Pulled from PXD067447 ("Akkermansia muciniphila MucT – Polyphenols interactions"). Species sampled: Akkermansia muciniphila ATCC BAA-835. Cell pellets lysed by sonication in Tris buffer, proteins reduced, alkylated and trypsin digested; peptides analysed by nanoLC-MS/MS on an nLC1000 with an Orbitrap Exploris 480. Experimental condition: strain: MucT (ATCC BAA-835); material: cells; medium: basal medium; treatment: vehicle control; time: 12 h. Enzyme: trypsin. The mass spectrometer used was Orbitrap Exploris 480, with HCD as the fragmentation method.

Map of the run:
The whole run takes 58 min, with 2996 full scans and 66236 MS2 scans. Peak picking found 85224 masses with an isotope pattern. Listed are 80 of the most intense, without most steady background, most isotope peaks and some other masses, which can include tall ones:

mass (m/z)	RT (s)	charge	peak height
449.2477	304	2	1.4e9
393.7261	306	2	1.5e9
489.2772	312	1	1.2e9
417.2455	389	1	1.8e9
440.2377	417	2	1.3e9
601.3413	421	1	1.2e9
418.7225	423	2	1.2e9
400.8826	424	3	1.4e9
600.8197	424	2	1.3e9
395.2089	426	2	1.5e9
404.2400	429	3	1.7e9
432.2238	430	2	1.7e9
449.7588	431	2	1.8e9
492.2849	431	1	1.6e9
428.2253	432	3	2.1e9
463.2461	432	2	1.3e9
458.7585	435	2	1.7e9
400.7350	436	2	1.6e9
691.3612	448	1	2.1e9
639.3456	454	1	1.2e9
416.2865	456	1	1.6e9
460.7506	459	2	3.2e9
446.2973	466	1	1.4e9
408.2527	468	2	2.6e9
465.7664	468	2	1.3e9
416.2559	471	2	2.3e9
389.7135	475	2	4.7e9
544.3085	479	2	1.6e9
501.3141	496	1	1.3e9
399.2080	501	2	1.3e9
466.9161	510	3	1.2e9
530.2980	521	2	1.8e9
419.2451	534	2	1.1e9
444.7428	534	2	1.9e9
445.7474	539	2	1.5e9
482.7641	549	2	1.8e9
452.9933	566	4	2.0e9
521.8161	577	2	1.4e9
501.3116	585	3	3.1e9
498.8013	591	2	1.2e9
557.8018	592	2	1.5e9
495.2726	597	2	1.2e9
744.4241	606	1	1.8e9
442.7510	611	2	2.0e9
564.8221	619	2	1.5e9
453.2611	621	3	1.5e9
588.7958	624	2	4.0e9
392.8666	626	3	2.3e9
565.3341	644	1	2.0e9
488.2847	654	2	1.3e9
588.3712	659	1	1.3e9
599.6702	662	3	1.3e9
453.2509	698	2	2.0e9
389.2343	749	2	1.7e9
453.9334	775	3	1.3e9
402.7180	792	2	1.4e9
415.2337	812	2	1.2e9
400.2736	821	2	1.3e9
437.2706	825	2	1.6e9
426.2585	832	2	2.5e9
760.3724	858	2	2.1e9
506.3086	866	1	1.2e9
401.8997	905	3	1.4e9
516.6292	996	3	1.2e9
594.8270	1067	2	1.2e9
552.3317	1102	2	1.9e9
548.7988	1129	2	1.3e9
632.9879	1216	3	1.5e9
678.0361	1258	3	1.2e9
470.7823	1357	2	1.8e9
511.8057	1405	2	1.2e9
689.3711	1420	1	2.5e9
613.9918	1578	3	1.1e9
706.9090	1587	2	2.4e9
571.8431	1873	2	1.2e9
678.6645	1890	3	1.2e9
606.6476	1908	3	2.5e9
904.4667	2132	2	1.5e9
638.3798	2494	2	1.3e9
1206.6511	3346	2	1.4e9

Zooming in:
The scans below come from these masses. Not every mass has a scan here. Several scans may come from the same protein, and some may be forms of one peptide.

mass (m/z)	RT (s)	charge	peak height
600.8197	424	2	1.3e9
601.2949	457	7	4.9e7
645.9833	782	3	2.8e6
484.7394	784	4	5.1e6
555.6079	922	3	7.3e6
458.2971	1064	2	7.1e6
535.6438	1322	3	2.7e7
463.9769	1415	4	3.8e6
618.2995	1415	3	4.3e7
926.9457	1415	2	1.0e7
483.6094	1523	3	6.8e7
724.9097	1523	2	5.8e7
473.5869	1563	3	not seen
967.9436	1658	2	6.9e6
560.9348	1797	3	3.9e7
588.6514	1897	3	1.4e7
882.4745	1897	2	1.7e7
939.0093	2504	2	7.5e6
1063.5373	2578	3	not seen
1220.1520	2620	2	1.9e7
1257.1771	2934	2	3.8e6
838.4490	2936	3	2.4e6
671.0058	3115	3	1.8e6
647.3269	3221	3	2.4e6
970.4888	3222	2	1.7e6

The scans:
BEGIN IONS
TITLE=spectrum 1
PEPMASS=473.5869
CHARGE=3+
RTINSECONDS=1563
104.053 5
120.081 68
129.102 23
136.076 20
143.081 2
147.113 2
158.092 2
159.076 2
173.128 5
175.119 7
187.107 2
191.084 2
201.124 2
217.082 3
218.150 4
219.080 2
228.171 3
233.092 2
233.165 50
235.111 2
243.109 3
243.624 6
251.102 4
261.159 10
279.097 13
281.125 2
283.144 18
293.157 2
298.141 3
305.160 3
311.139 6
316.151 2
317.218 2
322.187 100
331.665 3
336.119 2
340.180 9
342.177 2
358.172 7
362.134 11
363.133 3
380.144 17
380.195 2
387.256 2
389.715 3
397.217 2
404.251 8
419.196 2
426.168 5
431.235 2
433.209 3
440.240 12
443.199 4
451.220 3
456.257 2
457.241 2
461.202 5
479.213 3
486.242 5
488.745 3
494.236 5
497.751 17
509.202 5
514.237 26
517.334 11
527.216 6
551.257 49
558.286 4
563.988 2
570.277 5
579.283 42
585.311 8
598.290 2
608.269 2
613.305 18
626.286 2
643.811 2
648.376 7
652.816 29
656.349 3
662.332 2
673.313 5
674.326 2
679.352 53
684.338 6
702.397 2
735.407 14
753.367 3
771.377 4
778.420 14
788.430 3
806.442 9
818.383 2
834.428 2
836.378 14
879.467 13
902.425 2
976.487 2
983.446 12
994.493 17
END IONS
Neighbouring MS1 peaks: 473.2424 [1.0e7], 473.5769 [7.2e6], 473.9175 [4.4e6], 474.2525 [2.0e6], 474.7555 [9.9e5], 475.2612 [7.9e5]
Best hit: DRNGAVASMLSVAK
Certainty: probable
Alternatives: none close
Source protein: Formate acetyltransferase (Amuc_1543, B2ULH7)
Assigned peaks:
  104.053 imm M
  129.102 y1-H2O
  147.113 y1
  201.124 y2-NH3
  218.150 y2
  317.218 y3
  404.251 y4
  443.199 b4
  486.242 a5
  514.237 b5
  517.334 y5
  585.311 a6
  613.305 b6
  648.376 y6
  656.349 a7
  684.338 b7
  735.407 y7
  753.367 b8-H2O
  771.377 b8
  788.430 y8-H2O
  806.442 y8

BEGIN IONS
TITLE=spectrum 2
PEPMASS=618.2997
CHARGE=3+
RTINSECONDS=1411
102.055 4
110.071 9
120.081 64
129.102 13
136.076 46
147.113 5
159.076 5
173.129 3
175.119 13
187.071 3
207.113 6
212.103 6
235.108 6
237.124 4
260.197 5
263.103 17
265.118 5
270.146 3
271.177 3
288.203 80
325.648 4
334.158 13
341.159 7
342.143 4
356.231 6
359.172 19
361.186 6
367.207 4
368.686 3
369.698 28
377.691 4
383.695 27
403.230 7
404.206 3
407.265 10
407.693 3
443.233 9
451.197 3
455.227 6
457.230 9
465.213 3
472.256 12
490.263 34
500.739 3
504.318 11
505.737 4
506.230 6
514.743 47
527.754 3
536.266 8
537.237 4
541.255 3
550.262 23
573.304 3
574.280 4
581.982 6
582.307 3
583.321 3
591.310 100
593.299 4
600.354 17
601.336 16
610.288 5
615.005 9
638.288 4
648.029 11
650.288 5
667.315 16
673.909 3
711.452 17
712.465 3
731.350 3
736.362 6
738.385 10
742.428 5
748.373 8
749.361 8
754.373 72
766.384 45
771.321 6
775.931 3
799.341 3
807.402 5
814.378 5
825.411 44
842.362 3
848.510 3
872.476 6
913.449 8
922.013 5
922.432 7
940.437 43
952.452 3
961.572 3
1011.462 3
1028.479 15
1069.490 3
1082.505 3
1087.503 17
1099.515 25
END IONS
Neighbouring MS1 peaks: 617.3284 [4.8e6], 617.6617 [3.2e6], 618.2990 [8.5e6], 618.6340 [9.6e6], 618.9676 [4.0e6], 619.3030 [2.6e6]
Best hit: KTHNEGVFDAYTSDIR
Certainty: confident
Alternatives: none close
Source protein: Formate acetyltransferase (Amuc_1543, B2ULH7)
Assigned peaks:
  102.055 imm E
  110.071 imm H
  120.081 imm F
  136.076 imm Y
  159.076 int EG-CO
  175.119 y1
  187.071 int EG
  207.113 int AY-CO
  235.108 int AY
  237.124 y4-NH3^2
  263.103 int FD
  265.118 int YT
  271.177 y2-NH3
  288.203 y2
  325.648 b6-NH3^2
  334.158 b6^2
  367.207 b3
  368.686 y6-H2O^2
  377.691 y6^2
  383.695 b7^2
  403.230 y3
  404.206 y7-H2O^2
  457.230 b8^2
  472.256 y4-H2O
  490.263 y4
  505.737 b9-H2O^2
  506.230 b9-NH3^2
  514.743 b9^2
  541.255 b10-H2O^2
  550.262 b10^2
  573.304 y5-H2O
  574.280 y5-NH3
  591.310 y5
  610.288 b5
  650.288 b6-NH3
  667.315 b6
  736.362 y6-H2O
  738.385 a7
  748.373 b7-H2O
  749.361 b7-NH3
  754.373 y6
  766.384 b7
  807.402 y7-H2O
  825.411 y7
  913.449 b8
  922.432 y8-H2O
  940.437 y8
  1011.462 b9-NH3
  1028.479 b9
  1069.490 y9-H2O
  1087.503 y9
  1099.515 b10

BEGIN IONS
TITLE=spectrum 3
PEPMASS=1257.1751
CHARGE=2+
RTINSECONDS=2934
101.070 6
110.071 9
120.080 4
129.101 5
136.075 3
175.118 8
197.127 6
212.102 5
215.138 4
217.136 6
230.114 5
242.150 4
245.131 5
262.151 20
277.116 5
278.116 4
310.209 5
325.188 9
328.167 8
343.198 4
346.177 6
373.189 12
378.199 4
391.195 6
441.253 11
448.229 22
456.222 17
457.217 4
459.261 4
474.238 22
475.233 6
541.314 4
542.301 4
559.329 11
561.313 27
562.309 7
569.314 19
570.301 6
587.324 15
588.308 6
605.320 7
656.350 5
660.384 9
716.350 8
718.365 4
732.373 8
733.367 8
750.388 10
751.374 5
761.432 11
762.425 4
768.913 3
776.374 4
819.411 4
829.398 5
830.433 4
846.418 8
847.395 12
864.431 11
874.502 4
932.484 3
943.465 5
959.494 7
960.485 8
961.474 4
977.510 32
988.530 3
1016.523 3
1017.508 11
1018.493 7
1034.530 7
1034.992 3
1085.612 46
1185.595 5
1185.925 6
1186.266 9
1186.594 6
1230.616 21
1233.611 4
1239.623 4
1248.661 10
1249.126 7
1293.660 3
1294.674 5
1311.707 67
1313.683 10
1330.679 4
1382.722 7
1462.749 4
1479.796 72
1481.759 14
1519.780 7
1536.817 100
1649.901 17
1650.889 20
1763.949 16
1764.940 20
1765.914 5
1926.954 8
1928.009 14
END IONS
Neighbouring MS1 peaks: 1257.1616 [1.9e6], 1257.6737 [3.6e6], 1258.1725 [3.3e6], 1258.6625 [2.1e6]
Best hit: MLQTLYNLGPAPEPNLTVLWSR
Certainty: probable
Alternatives: none close
Source protein: Formate acetyltransferase (Amuc_1543, B2ULH7)
Assigned peaks:
  101.070 imm Q
  136.075 imm Y
  175.118 y1
  197.127 int TL-H2O
  212.102 int PN
  215.138 int TL
  217.136 a2
  230.114 int QT
  242.150 int LQ
  245.131 b2
  262.151 y2
  278.116 int YN
  325.188 int PNL
  343.198 int LQT
  373.189 b3
  391.195 int LYN
  448.229 y3
  456.222 b4-H2O
  457.217 b4-NH3
  474.238 b4
  559.329 a5
  561.313 y4
  569.314 b5-H2O
  570.301 b5-NH3
  587.324 b5
  656.350 y11^2
  660.384 y5
  732.373 b6-H2O
  733.367 b6-NH3
  750.388 b6
  761.432 y6
  768.913 y14^2
  846.418 b7-H2O
  847.395 b7-NH3
  864.431 b7
  874.502 y7
  959.494 b8-H2O
  960.485 b8-NH3
  977.510 b8
  1016.523 b9-H2O
  1017.508 b9-NH3
  1034.530 b9
  1085.612 y9
  1185.595 b11-NH3
  1186.594 b11-NH3 isotope
  1248.661 prec-NH3^2
  1294.674 y11-NH3
  1311.707 y11
  1462.749 y13-NH3
  1479.796 y13
  1519.780 y14-NH3
  1536.817 y14
  1649.901 y15
  1763.949 y16
  1764.940 y16 isotope

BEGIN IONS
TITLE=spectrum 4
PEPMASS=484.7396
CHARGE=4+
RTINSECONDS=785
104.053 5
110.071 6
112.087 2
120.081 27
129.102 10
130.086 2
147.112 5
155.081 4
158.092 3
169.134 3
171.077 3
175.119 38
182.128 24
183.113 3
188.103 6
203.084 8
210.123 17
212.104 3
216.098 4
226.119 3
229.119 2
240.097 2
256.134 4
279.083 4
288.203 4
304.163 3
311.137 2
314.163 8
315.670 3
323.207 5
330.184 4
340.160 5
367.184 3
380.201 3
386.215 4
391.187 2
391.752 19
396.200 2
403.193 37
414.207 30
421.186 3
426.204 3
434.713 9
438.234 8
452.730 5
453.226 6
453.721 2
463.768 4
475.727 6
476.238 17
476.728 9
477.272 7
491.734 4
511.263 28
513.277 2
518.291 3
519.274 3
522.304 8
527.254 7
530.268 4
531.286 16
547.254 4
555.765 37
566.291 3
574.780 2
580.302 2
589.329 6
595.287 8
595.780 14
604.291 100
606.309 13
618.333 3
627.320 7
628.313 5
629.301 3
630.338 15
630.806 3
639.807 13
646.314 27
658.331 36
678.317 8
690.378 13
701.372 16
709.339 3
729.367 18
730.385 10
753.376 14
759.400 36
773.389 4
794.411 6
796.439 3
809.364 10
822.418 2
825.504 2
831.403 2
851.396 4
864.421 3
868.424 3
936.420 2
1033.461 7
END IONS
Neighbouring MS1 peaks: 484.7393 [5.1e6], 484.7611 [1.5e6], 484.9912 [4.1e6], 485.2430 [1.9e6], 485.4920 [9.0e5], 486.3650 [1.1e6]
Best hit: RAGEPFAPGANPMHGRDR
Certainty: confident
Alternatives: none close
Source protein: Formate acetyltransferase (Amuc_1543, B2ULH7)
Assigned peaks:
  104.053 imm M
  110.071 imm H
  112.087 imm R-NH3
  120.081 imm F
  155.081 int PG
  158.092 y1-NH3
  175.119 y1
  212.104 int NP
  226.119 int APG
  256.134 b5^2
  340.160 int PGAN
  386.215 a4
  396.200 b4-H2O
  403.193 y11^3
  414.207 b4
  426.204 y7-NH3^2
  434.713 y7^2
  491.734 y8^2
  511.263 b5
  527.254 y9^2
  547.254 y10-NH3^2
  555.765 y10^2
  574.780 b12-NH3^2
  595.287 y11-H2O^2
  595.780 y11-NH3^2
  604.291 y11^2
  630.338 a6
  630.806 y12-H2O^2
  639.807 y12^2
  658.331 b6
  701.372 a7
  729.367 b7
  851.396 y7-NH3
  868.424 y7

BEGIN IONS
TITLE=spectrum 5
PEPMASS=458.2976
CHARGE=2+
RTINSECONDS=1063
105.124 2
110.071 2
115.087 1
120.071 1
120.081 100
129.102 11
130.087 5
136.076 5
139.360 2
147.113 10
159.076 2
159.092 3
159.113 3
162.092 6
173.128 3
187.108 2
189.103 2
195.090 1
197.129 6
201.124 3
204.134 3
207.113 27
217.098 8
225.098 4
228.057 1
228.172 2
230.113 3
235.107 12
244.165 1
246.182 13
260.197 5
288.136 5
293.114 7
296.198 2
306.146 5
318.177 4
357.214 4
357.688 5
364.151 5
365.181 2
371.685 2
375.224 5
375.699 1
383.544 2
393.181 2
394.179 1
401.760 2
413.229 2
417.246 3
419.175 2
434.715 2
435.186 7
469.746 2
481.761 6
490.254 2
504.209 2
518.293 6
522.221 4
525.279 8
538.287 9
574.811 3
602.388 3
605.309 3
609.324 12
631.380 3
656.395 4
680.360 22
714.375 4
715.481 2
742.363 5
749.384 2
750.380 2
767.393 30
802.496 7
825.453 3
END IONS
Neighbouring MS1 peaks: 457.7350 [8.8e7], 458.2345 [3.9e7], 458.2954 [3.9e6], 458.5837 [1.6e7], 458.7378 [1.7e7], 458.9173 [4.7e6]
Best hit: ISIVKDLK
Certainty: probable
Alternatives: none close
Source protein: Formate acetyltransferase (Amuc_1543, B2ULH7)
Assigned peaks:
  129.102 y1-H2O
  130.087 y1-NH3
  147.113 y1
  173.128 a2
  201.124 b2
  260.197 y2
  296.198 b3-H2O
  357.214 y3-H2O
  375.224 y3
  401.760 y7^2
  602.388 y5
  656.395 b6
  715.481 y6
  802.496 y7
Likely co-fragmented peptide: FSAAYEVK (2+), giving b2 235.107, y2 246.182, b3 306.146, y4 538.287, y5 609.324, y6 680.360, y7 767.393

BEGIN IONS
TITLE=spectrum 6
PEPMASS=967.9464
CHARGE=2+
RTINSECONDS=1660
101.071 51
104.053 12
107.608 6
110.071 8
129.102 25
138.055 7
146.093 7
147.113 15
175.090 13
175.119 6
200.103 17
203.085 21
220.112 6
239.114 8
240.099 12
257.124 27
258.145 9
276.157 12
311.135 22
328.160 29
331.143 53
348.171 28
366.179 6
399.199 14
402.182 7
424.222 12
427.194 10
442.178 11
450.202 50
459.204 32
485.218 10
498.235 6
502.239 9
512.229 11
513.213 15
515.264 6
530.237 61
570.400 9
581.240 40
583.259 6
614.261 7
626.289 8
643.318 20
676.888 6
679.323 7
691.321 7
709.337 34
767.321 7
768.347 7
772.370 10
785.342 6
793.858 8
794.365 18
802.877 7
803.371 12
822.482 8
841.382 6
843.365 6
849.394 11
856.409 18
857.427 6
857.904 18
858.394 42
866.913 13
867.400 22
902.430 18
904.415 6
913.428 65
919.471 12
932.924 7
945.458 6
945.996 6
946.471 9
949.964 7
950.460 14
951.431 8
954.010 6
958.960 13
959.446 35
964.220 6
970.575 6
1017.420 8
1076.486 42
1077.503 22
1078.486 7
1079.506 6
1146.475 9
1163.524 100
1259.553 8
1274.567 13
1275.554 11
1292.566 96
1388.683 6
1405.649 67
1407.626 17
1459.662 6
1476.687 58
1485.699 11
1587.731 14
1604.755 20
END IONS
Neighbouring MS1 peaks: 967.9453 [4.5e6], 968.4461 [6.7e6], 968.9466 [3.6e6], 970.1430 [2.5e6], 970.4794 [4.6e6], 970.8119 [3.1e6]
Best hit: MAQQALESYGFKMC[Propionamide]EK
Certainty: probable
Alternatives: none close
Source protein: Formate acetyltransferase (Amuc_1543, B2ULH7)
Assigned peaks:
  101.071 imm Q
  104.053 imm M
  129.102 y1-H2O
  147.113 y1
  175.090 a2
  200.103 int AQ
  203.085 b2
  257.124 int QQ
  258.145 y2-H2O
  276.157 y2
  328.160 int AQQ
  331.143 b3
  399.199 int AQQA
  442.178 b4-NH3
  450.202 y3
  459.204 b4
  512.229 b5-H2O
  513.213 b5-NH3
  530.237 b5
  581.240 y4
  626.289 b6-NH3
  643.318 b6
  691.321 y5-H2O
  709.337 y5
  772.370 b7
  794.365 y13-NH3^2
  802.877 y13^2
  841.382 b8-H2O
  856.409 y6
  857.904 y14-H2O^2
  858.394 y14-NH3^2
  866.913 y14^2
  902.430 y15^2
  913.428 y7
  959.446 prec-NH3^2
  1076.486 y8
  1163.524 y9
  1274.567 y10-H2O
  1275.554 y10-NH3
  1292.566 y10
  1405.649 y11
  1459.662 y12-NH3
  1476.687 y12
  1485.699 b13
  1587.731 y13-NH3
  1604.755 y13

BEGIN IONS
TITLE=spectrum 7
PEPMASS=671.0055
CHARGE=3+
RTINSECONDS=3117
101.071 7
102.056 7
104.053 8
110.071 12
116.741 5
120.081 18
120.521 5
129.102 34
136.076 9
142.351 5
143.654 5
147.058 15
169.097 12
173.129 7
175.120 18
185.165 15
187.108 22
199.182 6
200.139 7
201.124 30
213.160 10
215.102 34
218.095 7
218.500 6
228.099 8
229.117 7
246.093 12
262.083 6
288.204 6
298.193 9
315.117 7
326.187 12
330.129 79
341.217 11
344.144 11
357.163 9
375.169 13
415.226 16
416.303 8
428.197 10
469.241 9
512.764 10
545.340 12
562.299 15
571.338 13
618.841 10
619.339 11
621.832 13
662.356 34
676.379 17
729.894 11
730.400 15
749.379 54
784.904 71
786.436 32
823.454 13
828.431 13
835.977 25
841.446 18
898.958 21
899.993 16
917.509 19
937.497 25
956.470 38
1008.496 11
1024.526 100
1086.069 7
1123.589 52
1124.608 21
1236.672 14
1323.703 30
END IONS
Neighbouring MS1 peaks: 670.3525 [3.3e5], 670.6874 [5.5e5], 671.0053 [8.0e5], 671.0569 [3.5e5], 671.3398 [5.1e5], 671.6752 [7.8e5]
Best hit: VDDIAC[Propionamide]SLVSNFMEKLR
Certainty: probable
Alternatives: none close
Source protein: Formate acetyltransferase (Amuc_1543, B2ULH7)
Assigned peaks:
  102.056 imm E
  104.053 imm M
  120.081 imm F
  173.129 int SL-CO
  175.120 y1
  185.165 int LV-CO
  187.108 a2
  200.139 y3-NH3^2
  201.124 int SL
  213.160 int LV
  215.102 b2
  229.117 int DI
  262.083 int C[Propionamide]S
  288.204 y2
  330.129 b3
  344.144 int DDI
  375.169 int C[Propionamide]SL
  416.303 y3
  469.241 y7^2
  512.764 y8^2
  545.340 y4
  562.299 y9^2
  618.841 y10^2
  619.339 y10^2 isotope
  662.356 y11^2
  676.379 y5
  749.379 y12^2
  784.904 y13^2
  823.454 y6
  841.446 y14^2
  898.958 y15^2
  937.497 y7
  956.470 y16^2
  1024.526 y8
  1123.589 y9
  1236.672 y10
  1323.703 y11

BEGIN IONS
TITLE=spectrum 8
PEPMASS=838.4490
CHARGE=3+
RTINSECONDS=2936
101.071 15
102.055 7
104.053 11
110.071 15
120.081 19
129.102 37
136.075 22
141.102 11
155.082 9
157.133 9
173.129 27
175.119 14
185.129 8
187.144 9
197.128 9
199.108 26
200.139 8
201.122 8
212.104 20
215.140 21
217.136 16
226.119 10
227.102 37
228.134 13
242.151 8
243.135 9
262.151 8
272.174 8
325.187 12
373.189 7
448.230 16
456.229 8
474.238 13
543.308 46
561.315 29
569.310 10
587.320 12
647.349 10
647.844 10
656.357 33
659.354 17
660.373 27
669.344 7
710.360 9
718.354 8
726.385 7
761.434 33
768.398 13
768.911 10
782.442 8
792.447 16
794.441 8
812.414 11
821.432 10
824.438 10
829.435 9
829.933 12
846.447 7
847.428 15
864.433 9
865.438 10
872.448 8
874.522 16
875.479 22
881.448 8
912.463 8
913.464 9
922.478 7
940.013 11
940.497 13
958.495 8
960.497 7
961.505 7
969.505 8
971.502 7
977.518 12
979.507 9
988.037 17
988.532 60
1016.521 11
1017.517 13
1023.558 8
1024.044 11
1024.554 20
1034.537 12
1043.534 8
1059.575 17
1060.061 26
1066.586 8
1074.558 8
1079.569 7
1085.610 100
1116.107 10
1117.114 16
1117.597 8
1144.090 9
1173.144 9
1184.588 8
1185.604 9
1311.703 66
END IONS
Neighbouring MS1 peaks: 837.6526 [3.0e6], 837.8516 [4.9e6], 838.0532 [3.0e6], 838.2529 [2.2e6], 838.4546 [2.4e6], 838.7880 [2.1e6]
Same neutral mass as scan 3, at another charge and at about the same time. Recurring here: scan 3's y3, y4, y6, y7, y9, y11, y11^2 and y14^2.
Best hit: MLQTLYNLGPAPEPNLTVLWSR
Certainty: confident
Alternatives: none close
Source protein: Formate acetyltransferase (Amuc_1543, B2ULH7)
Assigned peaks:
  101.071 imm Q
  102.055 imm E
  104.053 imm M
  136.075 imm Y
  175.119 y1
  217.136 a2
  226.119 int GPA
  262.151 y2
  325.187 int PNL
  373.189 b3
  448.230 y3
  456.229 b4-H2O
  474.238 b4
  543.308 y9^2
  561.315 y4
  569.310 b5-H2O
  587.320 b5
  647.349 y11-H2O^2
  647.844 y11-NH3^2
  656.357 y11^2
  761.434 y6
  768.911 y14^2
  864.433 b7
  874.522 y7
  977.518 b8
  1016.521 b9-H2O
  1017.517 b9-NH3
  1034.537 b9
  1085.610 y9
  1185.604 b11-NH3
  1311.703 y11

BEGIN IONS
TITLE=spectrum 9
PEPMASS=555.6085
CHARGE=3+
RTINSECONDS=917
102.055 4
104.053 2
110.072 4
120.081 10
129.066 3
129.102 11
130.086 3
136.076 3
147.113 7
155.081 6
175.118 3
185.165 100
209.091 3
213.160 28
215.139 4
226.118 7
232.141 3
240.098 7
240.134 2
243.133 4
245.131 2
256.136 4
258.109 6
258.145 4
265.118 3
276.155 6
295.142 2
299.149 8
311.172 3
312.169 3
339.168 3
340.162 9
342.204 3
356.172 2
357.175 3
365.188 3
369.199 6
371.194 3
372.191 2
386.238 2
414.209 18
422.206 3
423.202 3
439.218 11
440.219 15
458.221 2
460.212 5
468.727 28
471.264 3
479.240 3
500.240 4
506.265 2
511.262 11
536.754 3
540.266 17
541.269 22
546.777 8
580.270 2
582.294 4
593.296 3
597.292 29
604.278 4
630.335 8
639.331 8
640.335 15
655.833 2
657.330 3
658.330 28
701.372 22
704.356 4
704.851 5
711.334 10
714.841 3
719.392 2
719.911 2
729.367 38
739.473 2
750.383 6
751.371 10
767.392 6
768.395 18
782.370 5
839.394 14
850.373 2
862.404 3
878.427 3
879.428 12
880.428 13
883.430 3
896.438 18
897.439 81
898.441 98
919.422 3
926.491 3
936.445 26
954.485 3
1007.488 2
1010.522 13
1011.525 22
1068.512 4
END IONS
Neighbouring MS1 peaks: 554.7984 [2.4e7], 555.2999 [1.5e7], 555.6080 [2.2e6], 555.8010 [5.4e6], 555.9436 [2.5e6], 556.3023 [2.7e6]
Relative to scan 4, the neutral mass is about 271.13 Da lighter. The peaks in common include scan 4's b4, b5, b5^2, b6, b7 and y1. Moved by the same mass, divided by the ion's charge: that scan's y7 to 597.292 (y5 here), y7^2 to 299.149 (y5^2 here), y8^2 to 356.172 (y6^2 here), y11^2 to 468.727 (y9^2 here).
Best hit: RAGEPFAPGANPMHGR
Certainty: confident
Alternatives: none close
Source protein: Formate acetyltransferase (Amuc_1543, B2ULH7)
Assigned peaks:
  102.055 imm E
  104.053 imm M
  110.072 imm H
  120.081 imm F
  175.118 y1
  226.118 int APG
  232.141 y2
  240.098 int AGE-H2O
  256.136 b5^2
  258.109 int AGE
  299.149 y5^2
  340.162 int PGAN
  356.172 y6^2
  365.188 b7^2
  369.199 y3
  414.209 b4
  460.212 y9-NH3^2
  468.727 y9^2
  500.240 y4
  511.262 b5
  580.270 y5-NH3
  597.292 y5
  630.335 a6
  658.330 b6
  701.372 a7
  711.334 y6
  729.367 b7
  782.370 y7
  839.394 y8
  883.430 b9
  919.422 y9-NH3
  936.445 y9
  954.485 b10
  1007.488 y10
  1068.512 b11
Likely co-fragmented peptide: VIEQVTYEK (2+), giving y1 147.113, b2 213.160, y2 276.155, b3 342.204, y3 439.218, y4 540.266, y5 639.331, y6 767.392, y7 896.438

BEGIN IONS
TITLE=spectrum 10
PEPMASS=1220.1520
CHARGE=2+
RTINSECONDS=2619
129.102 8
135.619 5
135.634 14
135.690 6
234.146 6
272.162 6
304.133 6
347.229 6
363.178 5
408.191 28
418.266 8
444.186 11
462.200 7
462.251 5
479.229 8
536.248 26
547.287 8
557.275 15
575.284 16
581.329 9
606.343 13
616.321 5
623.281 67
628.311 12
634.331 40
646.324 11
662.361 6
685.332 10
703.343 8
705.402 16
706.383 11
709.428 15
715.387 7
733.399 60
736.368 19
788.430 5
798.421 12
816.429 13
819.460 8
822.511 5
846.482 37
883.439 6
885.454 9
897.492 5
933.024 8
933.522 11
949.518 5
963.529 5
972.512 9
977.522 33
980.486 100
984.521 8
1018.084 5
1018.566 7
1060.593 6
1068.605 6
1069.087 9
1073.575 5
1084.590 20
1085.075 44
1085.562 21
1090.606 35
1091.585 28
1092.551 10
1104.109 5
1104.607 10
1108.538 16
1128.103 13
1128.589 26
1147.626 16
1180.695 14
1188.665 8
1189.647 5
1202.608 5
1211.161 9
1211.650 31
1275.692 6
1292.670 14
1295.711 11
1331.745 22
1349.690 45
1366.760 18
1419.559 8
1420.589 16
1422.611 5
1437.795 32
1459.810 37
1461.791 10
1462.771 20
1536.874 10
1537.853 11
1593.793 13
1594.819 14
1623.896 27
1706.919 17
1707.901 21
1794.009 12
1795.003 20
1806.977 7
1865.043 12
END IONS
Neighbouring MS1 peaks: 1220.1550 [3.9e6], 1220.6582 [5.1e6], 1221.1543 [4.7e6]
Best hit: TMATGIAGLSVAADSLSAIKYATVK
Certainty: probable
Alternatives: none close
Source protein: Formate acetyltransferase (Amuc_1543, B2ULH7)
Assigned peaks:
  129.102 y1-H2O
  272.162 int TGI
  304.133 b3
  347.229 y3
  418.266 y4
  444.186 b5-H2O
  462.200 b5
  547.287 a6
  557.275 b6-H2O
  575.284 b6
  581.329 y5
  628.311 b7-H2O
  646.324 b7
  685.332 b8-H2O
  703.343 b8
  709.428 y6
  788.430 a9
  798.421 b9-H2O
  816.429 b9
  822.511 y7
  885.454 b10-H2O
  897.492 y18^2
  933.024 y19^2
  933.522 y19^2 isotope
  984.521 b11-H2O
  1018.084 y21^2
  1068.605 y22^2
  1073.575 b12
  1104.109 y23^2
  1104.607 y23^2 isotope
  1180.695 y11
  1211.161 prec-H2O^2
  1211.650 prec-NH3^2
  1295.711 y12
  1366.760 y13
  1437.795 y14
  1536.874 y15
  1623.896 y16
  1794.009 y18
  1795.003 y18 isotope
  1865.043 y19

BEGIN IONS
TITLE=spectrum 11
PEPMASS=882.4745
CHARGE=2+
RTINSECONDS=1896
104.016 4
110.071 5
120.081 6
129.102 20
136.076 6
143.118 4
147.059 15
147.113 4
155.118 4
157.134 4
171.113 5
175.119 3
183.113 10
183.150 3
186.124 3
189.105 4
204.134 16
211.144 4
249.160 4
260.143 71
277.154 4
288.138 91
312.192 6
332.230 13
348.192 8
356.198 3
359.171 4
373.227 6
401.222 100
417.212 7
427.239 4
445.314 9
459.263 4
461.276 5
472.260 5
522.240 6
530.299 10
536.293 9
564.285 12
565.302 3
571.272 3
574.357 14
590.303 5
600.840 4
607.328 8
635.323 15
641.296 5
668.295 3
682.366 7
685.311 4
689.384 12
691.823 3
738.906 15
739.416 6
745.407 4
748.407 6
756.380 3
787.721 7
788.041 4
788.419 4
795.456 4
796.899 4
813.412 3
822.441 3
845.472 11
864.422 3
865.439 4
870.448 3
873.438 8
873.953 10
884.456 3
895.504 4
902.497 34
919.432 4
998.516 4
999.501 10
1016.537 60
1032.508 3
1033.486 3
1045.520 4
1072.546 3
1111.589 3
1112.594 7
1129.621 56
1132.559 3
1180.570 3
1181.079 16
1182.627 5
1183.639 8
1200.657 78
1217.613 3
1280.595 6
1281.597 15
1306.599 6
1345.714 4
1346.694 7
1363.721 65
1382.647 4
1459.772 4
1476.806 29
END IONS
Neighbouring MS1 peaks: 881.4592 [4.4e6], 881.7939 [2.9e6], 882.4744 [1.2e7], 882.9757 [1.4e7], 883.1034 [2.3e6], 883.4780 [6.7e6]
Best hit: C[Propionamide]LLYALNGGVDELKGK
Certainty: probable
Alternatives: none close
Source protein: Formate acetyltransferase (Amuc_1543, B2ULH7)
Assigned peaks:
  129.102 y1-H2O
  136.076 imm Y
  147.059 a1
  147.113 y1
  186.124 y2-H2O
  204.134 y2
  249.160 int LY-CO
  260.143 a2
  277.154 int LY
  288.138 b2
  332.230 y3
  348.192 int LYA
  373.227 a3
  401.222 b3
  445.314 y4
  461.276 int LLYA
  536.293 a4
  564.285 b4
  574.357 y5
  607.328 a5
  635.323 b5
  682.366 y13^2
  689.384 y6
  738.906 y14^2
  748.407 b6
  795.456 y15^2
  845.472 y8
  873.953 prec-NH3^2
  902.497 y9
  1016.537 y10
  1112.594 y11-NH3
  1129.621 y11
  1183.639 y12-NH3
  1200.657 y12
  1345.714 y13-H2O
  1346.694 y13-NH3
  1363.721 y13
  1459.772 y14-NH3
  1476.806 y14

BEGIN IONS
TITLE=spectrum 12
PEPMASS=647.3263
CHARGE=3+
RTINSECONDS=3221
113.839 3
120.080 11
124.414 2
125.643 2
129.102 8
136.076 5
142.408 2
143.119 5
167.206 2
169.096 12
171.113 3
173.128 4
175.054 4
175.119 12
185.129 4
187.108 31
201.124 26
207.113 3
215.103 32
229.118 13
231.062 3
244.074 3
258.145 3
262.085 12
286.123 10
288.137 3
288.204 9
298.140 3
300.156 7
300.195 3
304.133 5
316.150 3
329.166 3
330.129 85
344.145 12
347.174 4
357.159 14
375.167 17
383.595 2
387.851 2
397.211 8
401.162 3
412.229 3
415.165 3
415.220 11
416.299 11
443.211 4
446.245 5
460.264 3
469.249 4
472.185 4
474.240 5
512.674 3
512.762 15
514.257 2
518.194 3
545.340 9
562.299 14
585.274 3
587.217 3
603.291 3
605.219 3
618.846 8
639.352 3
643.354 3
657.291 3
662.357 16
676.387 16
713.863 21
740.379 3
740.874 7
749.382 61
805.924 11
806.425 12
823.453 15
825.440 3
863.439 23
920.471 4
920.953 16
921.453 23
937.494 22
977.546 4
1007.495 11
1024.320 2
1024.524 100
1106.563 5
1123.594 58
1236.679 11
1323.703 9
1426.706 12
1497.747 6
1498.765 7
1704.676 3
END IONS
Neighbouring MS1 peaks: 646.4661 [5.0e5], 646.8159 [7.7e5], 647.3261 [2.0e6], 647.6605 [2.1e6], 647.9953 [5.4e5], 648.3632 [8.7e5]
Compared with scan 7, the neutral mass is about 71.04 Da lighter. Recurring here: that scan's y8, y8^2, y9, y9^2, y10, y10^2, y11 and y11^2. Shifted by that mass, divided by the ion's charge: scan 7's y12^2 to 713.863, y13^2 to 749.382, y14^2 to 805.924, y15^2 to 863.439, y16^2 to 920.953.
Best hit: VDDIACSLVSNFMEKLR
Certainty: confident
Alternatives: none close
Source protein: Formate acetyltransferase (Amuc_1543, B2ULH7)
Assigned peaks:
  120.080 imm F
  173.128 int SL-CO
  175.054 int AC
  175.119 y1
  185.129 int IA
  187.108 a2
  201.124 int SL
  215.103 b2
  229.118 int DI
  231.062 int DD
  244.074 int ACS-H2O
  258.145 int EK
  262.085 int ACS
  286.123 int CSL-H2O
  288.137 int IAC
  288.204 y2
  300.156 int DIA
  300.195 int SLV
  304.133 int CSL
  330.129 b3
  344.145 int DDI
  375.167 int IACS
  412.229 y6^2
  415.220 a4
  416.299 y3
  443.211 b4
  469.249 y7^2
  512.762 y8^2
  514.257 b5
  545.340 y4
  562.299 y9^2
  618.846 y10^2
  662.357 y11^2
  676.387 y5
  713.863 y12^2
  740.379 y13-H2O^2
  740.874 y13-NH3^2
  749.382 y13^2
  805.924 y14^2
  806.425 y6-NH3
  823.453 y6
  863.439 y15^2
  920.471 y7-NH3
  920.953 y16^2
  921.453 y16^2 isotope
  937.494 y7
  1007.495 y8-NH3
  1024.524 y8
  1106.563 y9-NH3
  1123.594 y9
  1236.679 y10
  1323.703 y11
  1426.706 y12
  1497.747 y13

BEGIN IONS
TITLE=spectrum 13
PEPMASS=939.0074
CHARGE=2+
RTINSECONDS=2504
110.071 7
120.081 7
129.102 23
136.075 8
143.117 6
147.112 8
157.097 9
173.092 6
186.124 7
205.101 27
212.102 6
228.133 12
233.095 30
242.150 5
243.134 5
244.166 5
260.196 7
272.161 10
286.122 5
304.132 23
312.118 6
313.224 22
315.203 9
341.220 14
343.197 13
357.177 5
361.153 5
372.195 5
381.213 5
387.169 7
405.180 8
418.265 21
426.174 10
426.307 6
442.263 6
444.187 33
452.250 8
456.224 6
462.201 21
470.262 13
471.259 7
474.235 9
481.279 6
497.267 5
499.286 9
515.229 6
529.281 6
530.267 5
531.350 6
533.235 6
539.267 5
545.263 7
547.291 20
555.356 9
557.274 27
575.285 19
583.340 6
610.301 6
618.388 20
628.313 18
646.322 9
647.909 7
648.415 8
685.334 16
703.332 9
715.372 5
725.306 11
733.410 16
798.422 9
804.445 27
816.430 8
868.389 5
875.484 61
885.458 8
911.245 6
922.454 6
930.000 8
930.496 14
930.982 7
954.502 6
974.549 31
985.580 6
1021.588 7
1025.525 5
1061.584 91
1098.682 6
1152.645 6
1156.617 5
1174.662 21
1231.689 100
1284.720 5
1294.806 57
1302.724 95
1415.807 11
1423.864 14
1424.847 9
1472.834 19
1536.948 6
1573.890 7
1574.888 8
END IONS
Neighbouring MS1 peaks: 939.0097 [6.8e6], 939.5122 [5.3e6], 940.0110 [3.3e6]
Relative to scan 10, this peptide measures about 562.29 Da lighter. Recurring here: scan 10's b3, b5, b6, b7 and b9. Moved by the same mass: that scan's y12 to 733.410 (y7 here), y16 to 1061.584 (y11 here).
Best hit: TMATGIAGLSVAADSLSAIK
Certainty: confident
Alternatives: none close
Source protein: Formate acetyltransferase (Amuc_1543, B2ULH7)
Assigned peaks:
  129.102 y1-H2O
  147.112 y1
  173.092 int AT
  205.101 a2
  233.095 b2
  242.150 int GIA
  260.196 y2
  272.161 int TGI
  286.122 b3-H2O
  304.132 b3
  313.224 y3-H2O
  343.197 int ATGI
  357.177 int VAAD
  361.153 int MATG
  387.169 b4-H2O
  405.180 b4
  418.265 y4
  444.187 b5-H2O
  462.201 b5
  531.350 y5
  547.291 a6
  557.274 b6-H2O
  575.285 b6
  618.388 y6
  628.313 b7-H2O
  646.322 b7
  685.334 b8-H2O
  733.410 y7
  798.422 b9-H2O
  804.445 y8
  816.430 b9
  875.484 y9
  885.458 b10-H2O
  930.000 prec-H2O^2
  930.496 prec-NH3^2
  974.549 y10
  1061.584 y11
  1174.662 y12
  1231.689 y13
  1284.720 y14-H2O
  1302.724 y14
  1415.807 y15
  1472.834 y16
  1573.890 y17
  1574.888 y17 isotope

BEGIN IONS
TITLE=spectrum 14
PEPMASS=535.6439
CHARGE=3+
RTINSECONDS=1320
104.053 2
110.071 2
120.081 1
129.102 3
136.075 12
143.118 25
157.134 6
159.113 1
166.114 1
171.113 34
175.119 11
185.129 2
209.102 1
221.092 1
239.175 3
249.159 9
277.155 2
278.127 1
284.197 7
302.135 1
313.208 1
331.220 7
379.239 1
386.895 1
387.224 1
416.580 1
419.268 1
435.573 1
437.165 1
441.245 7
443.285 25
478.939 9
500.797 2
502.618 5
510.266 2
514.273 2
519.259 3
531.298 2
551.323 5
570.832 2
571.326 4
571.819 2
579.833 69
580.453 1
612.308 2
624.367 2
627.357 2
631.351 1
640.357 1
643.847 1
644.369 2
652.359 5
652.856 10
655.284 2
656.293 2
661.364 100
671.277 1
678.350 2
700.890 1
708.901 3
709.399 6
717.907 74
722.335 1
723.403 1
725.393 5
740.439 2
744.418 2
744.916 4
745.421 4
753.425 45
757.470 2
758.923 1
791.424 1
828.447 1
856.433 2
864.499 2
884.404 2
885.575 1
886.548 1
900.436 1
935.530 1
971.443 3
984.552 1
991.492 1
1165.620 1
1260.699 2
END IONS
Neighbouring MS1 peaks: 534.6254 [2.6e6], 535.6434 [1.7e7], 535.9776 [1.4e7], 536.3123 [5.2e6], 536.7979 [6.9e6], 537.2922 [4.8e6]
Best hit: VALYGTDKLIAERR
Certainty: confident
Alternatives: none close
Source protein: Formate acetyltransferase (Amuc_1543, B2ULH7)
Assigned peaks:
  136.075 imm Y
  143.118 a2
  157.134 int AL-CO
  166.114 y2^2
  171.113 b2
  175.119 y1
  185.129 int AL
  221.092 int YG
  249.159 int LY-CO
  277.155 int LY
  284.197 b3
  313.208 y2-H2O
  331.220 y2
  379.239 y6^2
  437.165 int YGTD
  441.245 y11^3
  443.285 y7^2
  478.939 y12^3
  500.797 y8^2
  502.618 y13^3
  514.273 y4-NH3
  531.298 y4
  551.323 y9^2
  570.832 y10-H2O^2
  571.326 y10-NH3^2
  579.833 y10^2
  627.357 y5-NH3
  652.359 y11-H2O^2
  652.856 y11-NH3^2
  661.364 y11^2
  708.901 y12-H2O^2
  709.399 y12-NH3^2
  717.907 y12^2
  740.439 y6-NH3
  744.418 y13-H2O^2
  744.916 y13-NH3^2
  745.421 y13-NH3^2 isotope
  753.425 y13^2
  757.470 y6

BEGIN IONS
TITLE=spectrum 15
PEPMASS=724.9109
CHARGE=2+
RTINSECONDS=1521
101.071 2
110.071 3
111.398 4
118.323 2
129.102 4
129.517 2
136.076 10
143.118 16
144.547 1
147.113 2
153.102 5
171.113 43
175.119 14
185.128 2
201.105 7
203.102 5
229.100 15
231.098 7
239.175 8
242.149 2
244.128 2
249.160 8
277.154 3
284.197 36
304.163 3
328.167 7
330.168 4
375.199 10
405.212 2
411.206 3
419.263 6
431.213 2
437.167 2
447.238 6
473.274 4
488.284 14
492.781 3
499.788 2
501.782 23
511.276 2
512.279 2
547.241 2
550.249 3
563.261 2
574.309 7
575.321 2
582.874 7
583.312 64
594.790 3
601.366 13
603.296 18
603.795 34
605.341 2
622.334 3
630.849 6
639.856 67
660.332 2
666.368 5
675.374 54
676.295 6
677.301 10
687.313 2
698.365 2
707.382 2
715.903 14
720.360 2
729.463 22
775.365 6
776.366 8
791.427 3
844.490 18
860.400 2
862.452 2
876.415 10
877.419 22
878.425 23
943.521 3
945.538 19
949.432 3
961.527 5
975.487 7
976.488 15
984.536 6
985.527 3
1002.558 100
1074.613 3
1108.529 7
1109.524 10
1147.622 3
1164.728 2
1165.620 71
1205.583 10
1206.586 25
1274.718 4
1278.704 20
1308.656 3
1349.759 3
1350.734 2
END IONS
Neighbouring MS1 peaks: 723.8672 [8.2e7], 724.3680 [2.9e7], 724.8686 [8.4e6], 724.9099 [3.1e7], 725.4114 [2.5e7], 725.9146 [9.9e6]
Compared with scan 14, the neutral mass is about 156.10 Da lighter. The peaks in common include that scan's b2, b3 and y1. Moved by the same mass, divided by the ion's charge: scan 14's y4 to 375.199 (y3 here), y6 to 601.366 (y5 here), y9^2 to 473.274 (y8^2 here), y10^2 to 501.782 (y9^2 here), y11^2 to 583.312 (y10^2 here).
Best hit: VALYGTDKLIAER
Certainty: confident
Alternatives: none close
Source protein: Formate acetyltransferase (Amuc_1543, B2ULH7)
Assigned peaks:
  136.076 imm Y
  143.118 a2
  153.102 b2-H2O
  171.113 b2
  175.119 y1
  185.128 int AL
  244.128 int DK
  249.160 int LY-CO
  277.154 int LY
  284.197 b3
  304.163 y2
  375.199 y3
  405.212 int ALYG
  437.167 int YGTD
  473.274 y8^2
  488.284 y4
  492.781 y9-H2O^2
  501.782 y9^2
  574.309 y10-H2O^2
  583.312 y10^2
  601.366 y5
  630.849 y11-H2O^2
  639.856 y11^2
  666.368 y12-H2O^2
  675.374 y12^2
  715.903 prec-H2O^2
  720.360 b7
  729.463 y6
  844.490 y7
  943.521 b9-H2O
  945.538 y8
  961.527 b9
  984.536 y9-H2O
  985.527 y9-NH3
  1002.558 y9
  1074.613 b10
  1147.622 y10-H2O
  1165.620 y10
  1278.704 y11
  1349.759 y12

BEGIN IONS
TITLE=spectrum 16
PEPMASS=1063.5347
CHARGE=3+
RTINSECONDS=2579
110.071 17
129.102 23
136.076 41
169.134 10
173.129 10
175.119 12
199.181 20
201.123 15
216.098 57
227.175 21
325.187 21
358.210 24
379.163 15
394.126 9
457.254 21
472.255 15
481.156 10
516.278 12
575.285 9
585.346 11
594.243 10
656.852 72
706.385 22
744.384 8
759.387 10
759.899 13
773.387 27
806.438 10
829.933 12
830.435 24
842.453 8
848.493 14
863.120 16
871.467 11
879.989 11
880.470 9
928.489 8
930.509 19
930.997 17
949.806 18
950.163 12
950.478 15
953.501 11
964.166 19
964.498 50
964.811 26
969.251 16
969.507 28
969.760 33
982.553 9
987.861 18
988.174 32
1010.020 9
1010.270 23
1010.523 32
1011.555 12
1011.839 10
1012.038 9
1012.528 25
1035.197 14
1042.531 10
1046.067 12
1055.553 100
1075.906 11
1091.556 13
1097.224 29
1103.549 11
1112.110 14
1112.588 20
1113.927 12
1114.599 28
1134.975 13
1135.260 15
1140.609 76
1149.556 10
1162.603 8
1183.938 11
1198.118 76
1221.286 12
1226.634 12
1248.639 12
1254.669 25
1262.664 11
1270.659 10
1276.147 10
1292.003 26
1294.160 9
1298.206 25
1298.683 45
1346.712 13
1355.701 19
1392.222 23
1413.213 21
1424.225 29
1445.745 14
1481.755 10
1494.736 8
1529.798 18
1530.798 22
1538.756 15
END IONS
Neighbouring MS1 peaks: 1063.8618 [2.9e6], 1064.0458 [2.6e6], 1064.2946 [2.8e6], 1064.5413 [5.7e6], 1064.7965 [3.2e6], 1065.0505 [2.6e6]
Best hit: LSYDDSLDGISYTFSIVPQALGKEERER
Certainty: confident
Alternatives: none close
Source protein: Formate acetyltransferase (Amuc_1543, B2ULH7)
Assigned peaks:
  136.076 imm Y
  173.129 a2
  175.119 y1
  201.123 b2
  325.187 int VPQ
  394.126 int YDD
  481.156 int SYDD
  594.243 b5
  656.852 y11^2
  706.385 y12^2
  806.438 y14^2
  871.467 y15-NH3^2
  879.989 y15^2
  930.509 y16^2
  1012.038 y17^2
  1055.553 y18^2
  1112.110 y19^2
  1140.609 y20^2
  1198.118 y21^2
  1254.669 y22^2
  1355.701 y24^2
  1413.213 y25^2
  1494.736 y26^2

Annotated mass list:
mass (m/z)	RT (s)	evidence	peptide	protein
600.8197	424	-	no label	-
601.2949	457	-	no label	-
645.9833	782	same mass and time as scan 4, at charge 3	RAGEPFAPGANPMHGRDR	Formate acetyltransferase (B2ULH7)
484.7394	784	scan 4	RAGEPFAPGANPMHGRDR	Formate acetyltransferase (B2ULH7)
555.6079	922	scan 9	RAGEPFAPGANPMHGR	Formate acetyltransferase (B2ULH7)
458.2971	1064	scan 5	ISIVKDLK	Formate acetyltransferase (B2ULH7)
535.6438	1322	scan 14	VALYGTDKLIAERR	Formate acetyltransferase (B2ULH7)
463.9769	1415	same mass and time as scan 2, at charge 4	KTHNEGVFDAYTSDIR	Formate acetyltransferase (B2ULH7)
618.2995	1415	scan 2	KTHNEGVFDAYTSDIR	Formate acetyltransferase (B2ULH7)
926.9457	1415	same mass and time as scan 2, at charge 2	KTHNEGVFDAYTSDIR	Formate acetyltransferase (B2ULH7)
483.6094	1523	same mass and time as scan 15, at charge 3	VALYGTDKLIAER	Formate acetyltransferase (B2ULH7)
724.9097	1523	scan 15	VALYGTDKLIAER	Formate acetyltransferase (B2ULH7)
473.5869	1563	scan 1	DRNGAVASMLSVAK	Formate acetyltransferase (B2ULH7)
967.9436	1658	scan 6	MAQQALESYGFKMC[Propionamide]EK	Formate acetyltransferase (B2ULH7)
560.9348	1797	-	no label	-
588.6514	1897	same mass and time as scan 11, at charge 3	C[Propionamide]LLYALNGGVDELKGK	Formate acetyltransferase (B2ULH7)
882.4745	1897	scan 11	C[Propionamide]LLYALNGGVDELKGK	Formate acetyltransferase (B2ULH7)
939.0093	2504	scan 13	TMATGIAGLSVAADSLSAIK	Formate acetyltransferase (B2ULH7)
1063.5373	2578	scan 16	LSYDDSLDGISYTFSIVPQALGKEERER	Formate acetyltransferase (B2ULH7)
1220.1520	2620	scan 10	TMATGIAGLSVAADSLSAIKYATVK	Formate acetyltransferase (B2ULH7)
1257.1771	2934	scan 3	MLQTLYNLGPAPEPNLTVLWSR	Formate acetyltransferase (B2ULH7)
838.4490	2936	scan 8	MLQTLYNLGPAPEPNLTVLWSR	Formate acetyltransferase (B2ULH7)
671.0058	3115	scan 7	VDDIAC[Propionamide]SLVSNFMEKLR	Formate acetyltransferase (B2ULH7)
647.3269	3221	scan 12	VDDIACSLVSNFMEKLR	Formate acetyltransferase (B2ULH7)
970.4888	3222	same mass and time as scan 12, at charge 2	VDDIACSLVSNFMEKLR	Formate acetyltransferase (B2ULH7)

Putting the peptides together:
- Scans 1, 2, 3, 4, 5, 6, 7, 8, 9, 10, 11, 12, 13, 14, 15 and 16: 14 peptides of Formate acetyltransferase (Amuc_1543, B2ULH7). These scans cover residues 2-9, 124-139, 149-164, 191-204, 359-380, 443-458, 523-547, 575-591 and 626-683 of its 755 residues.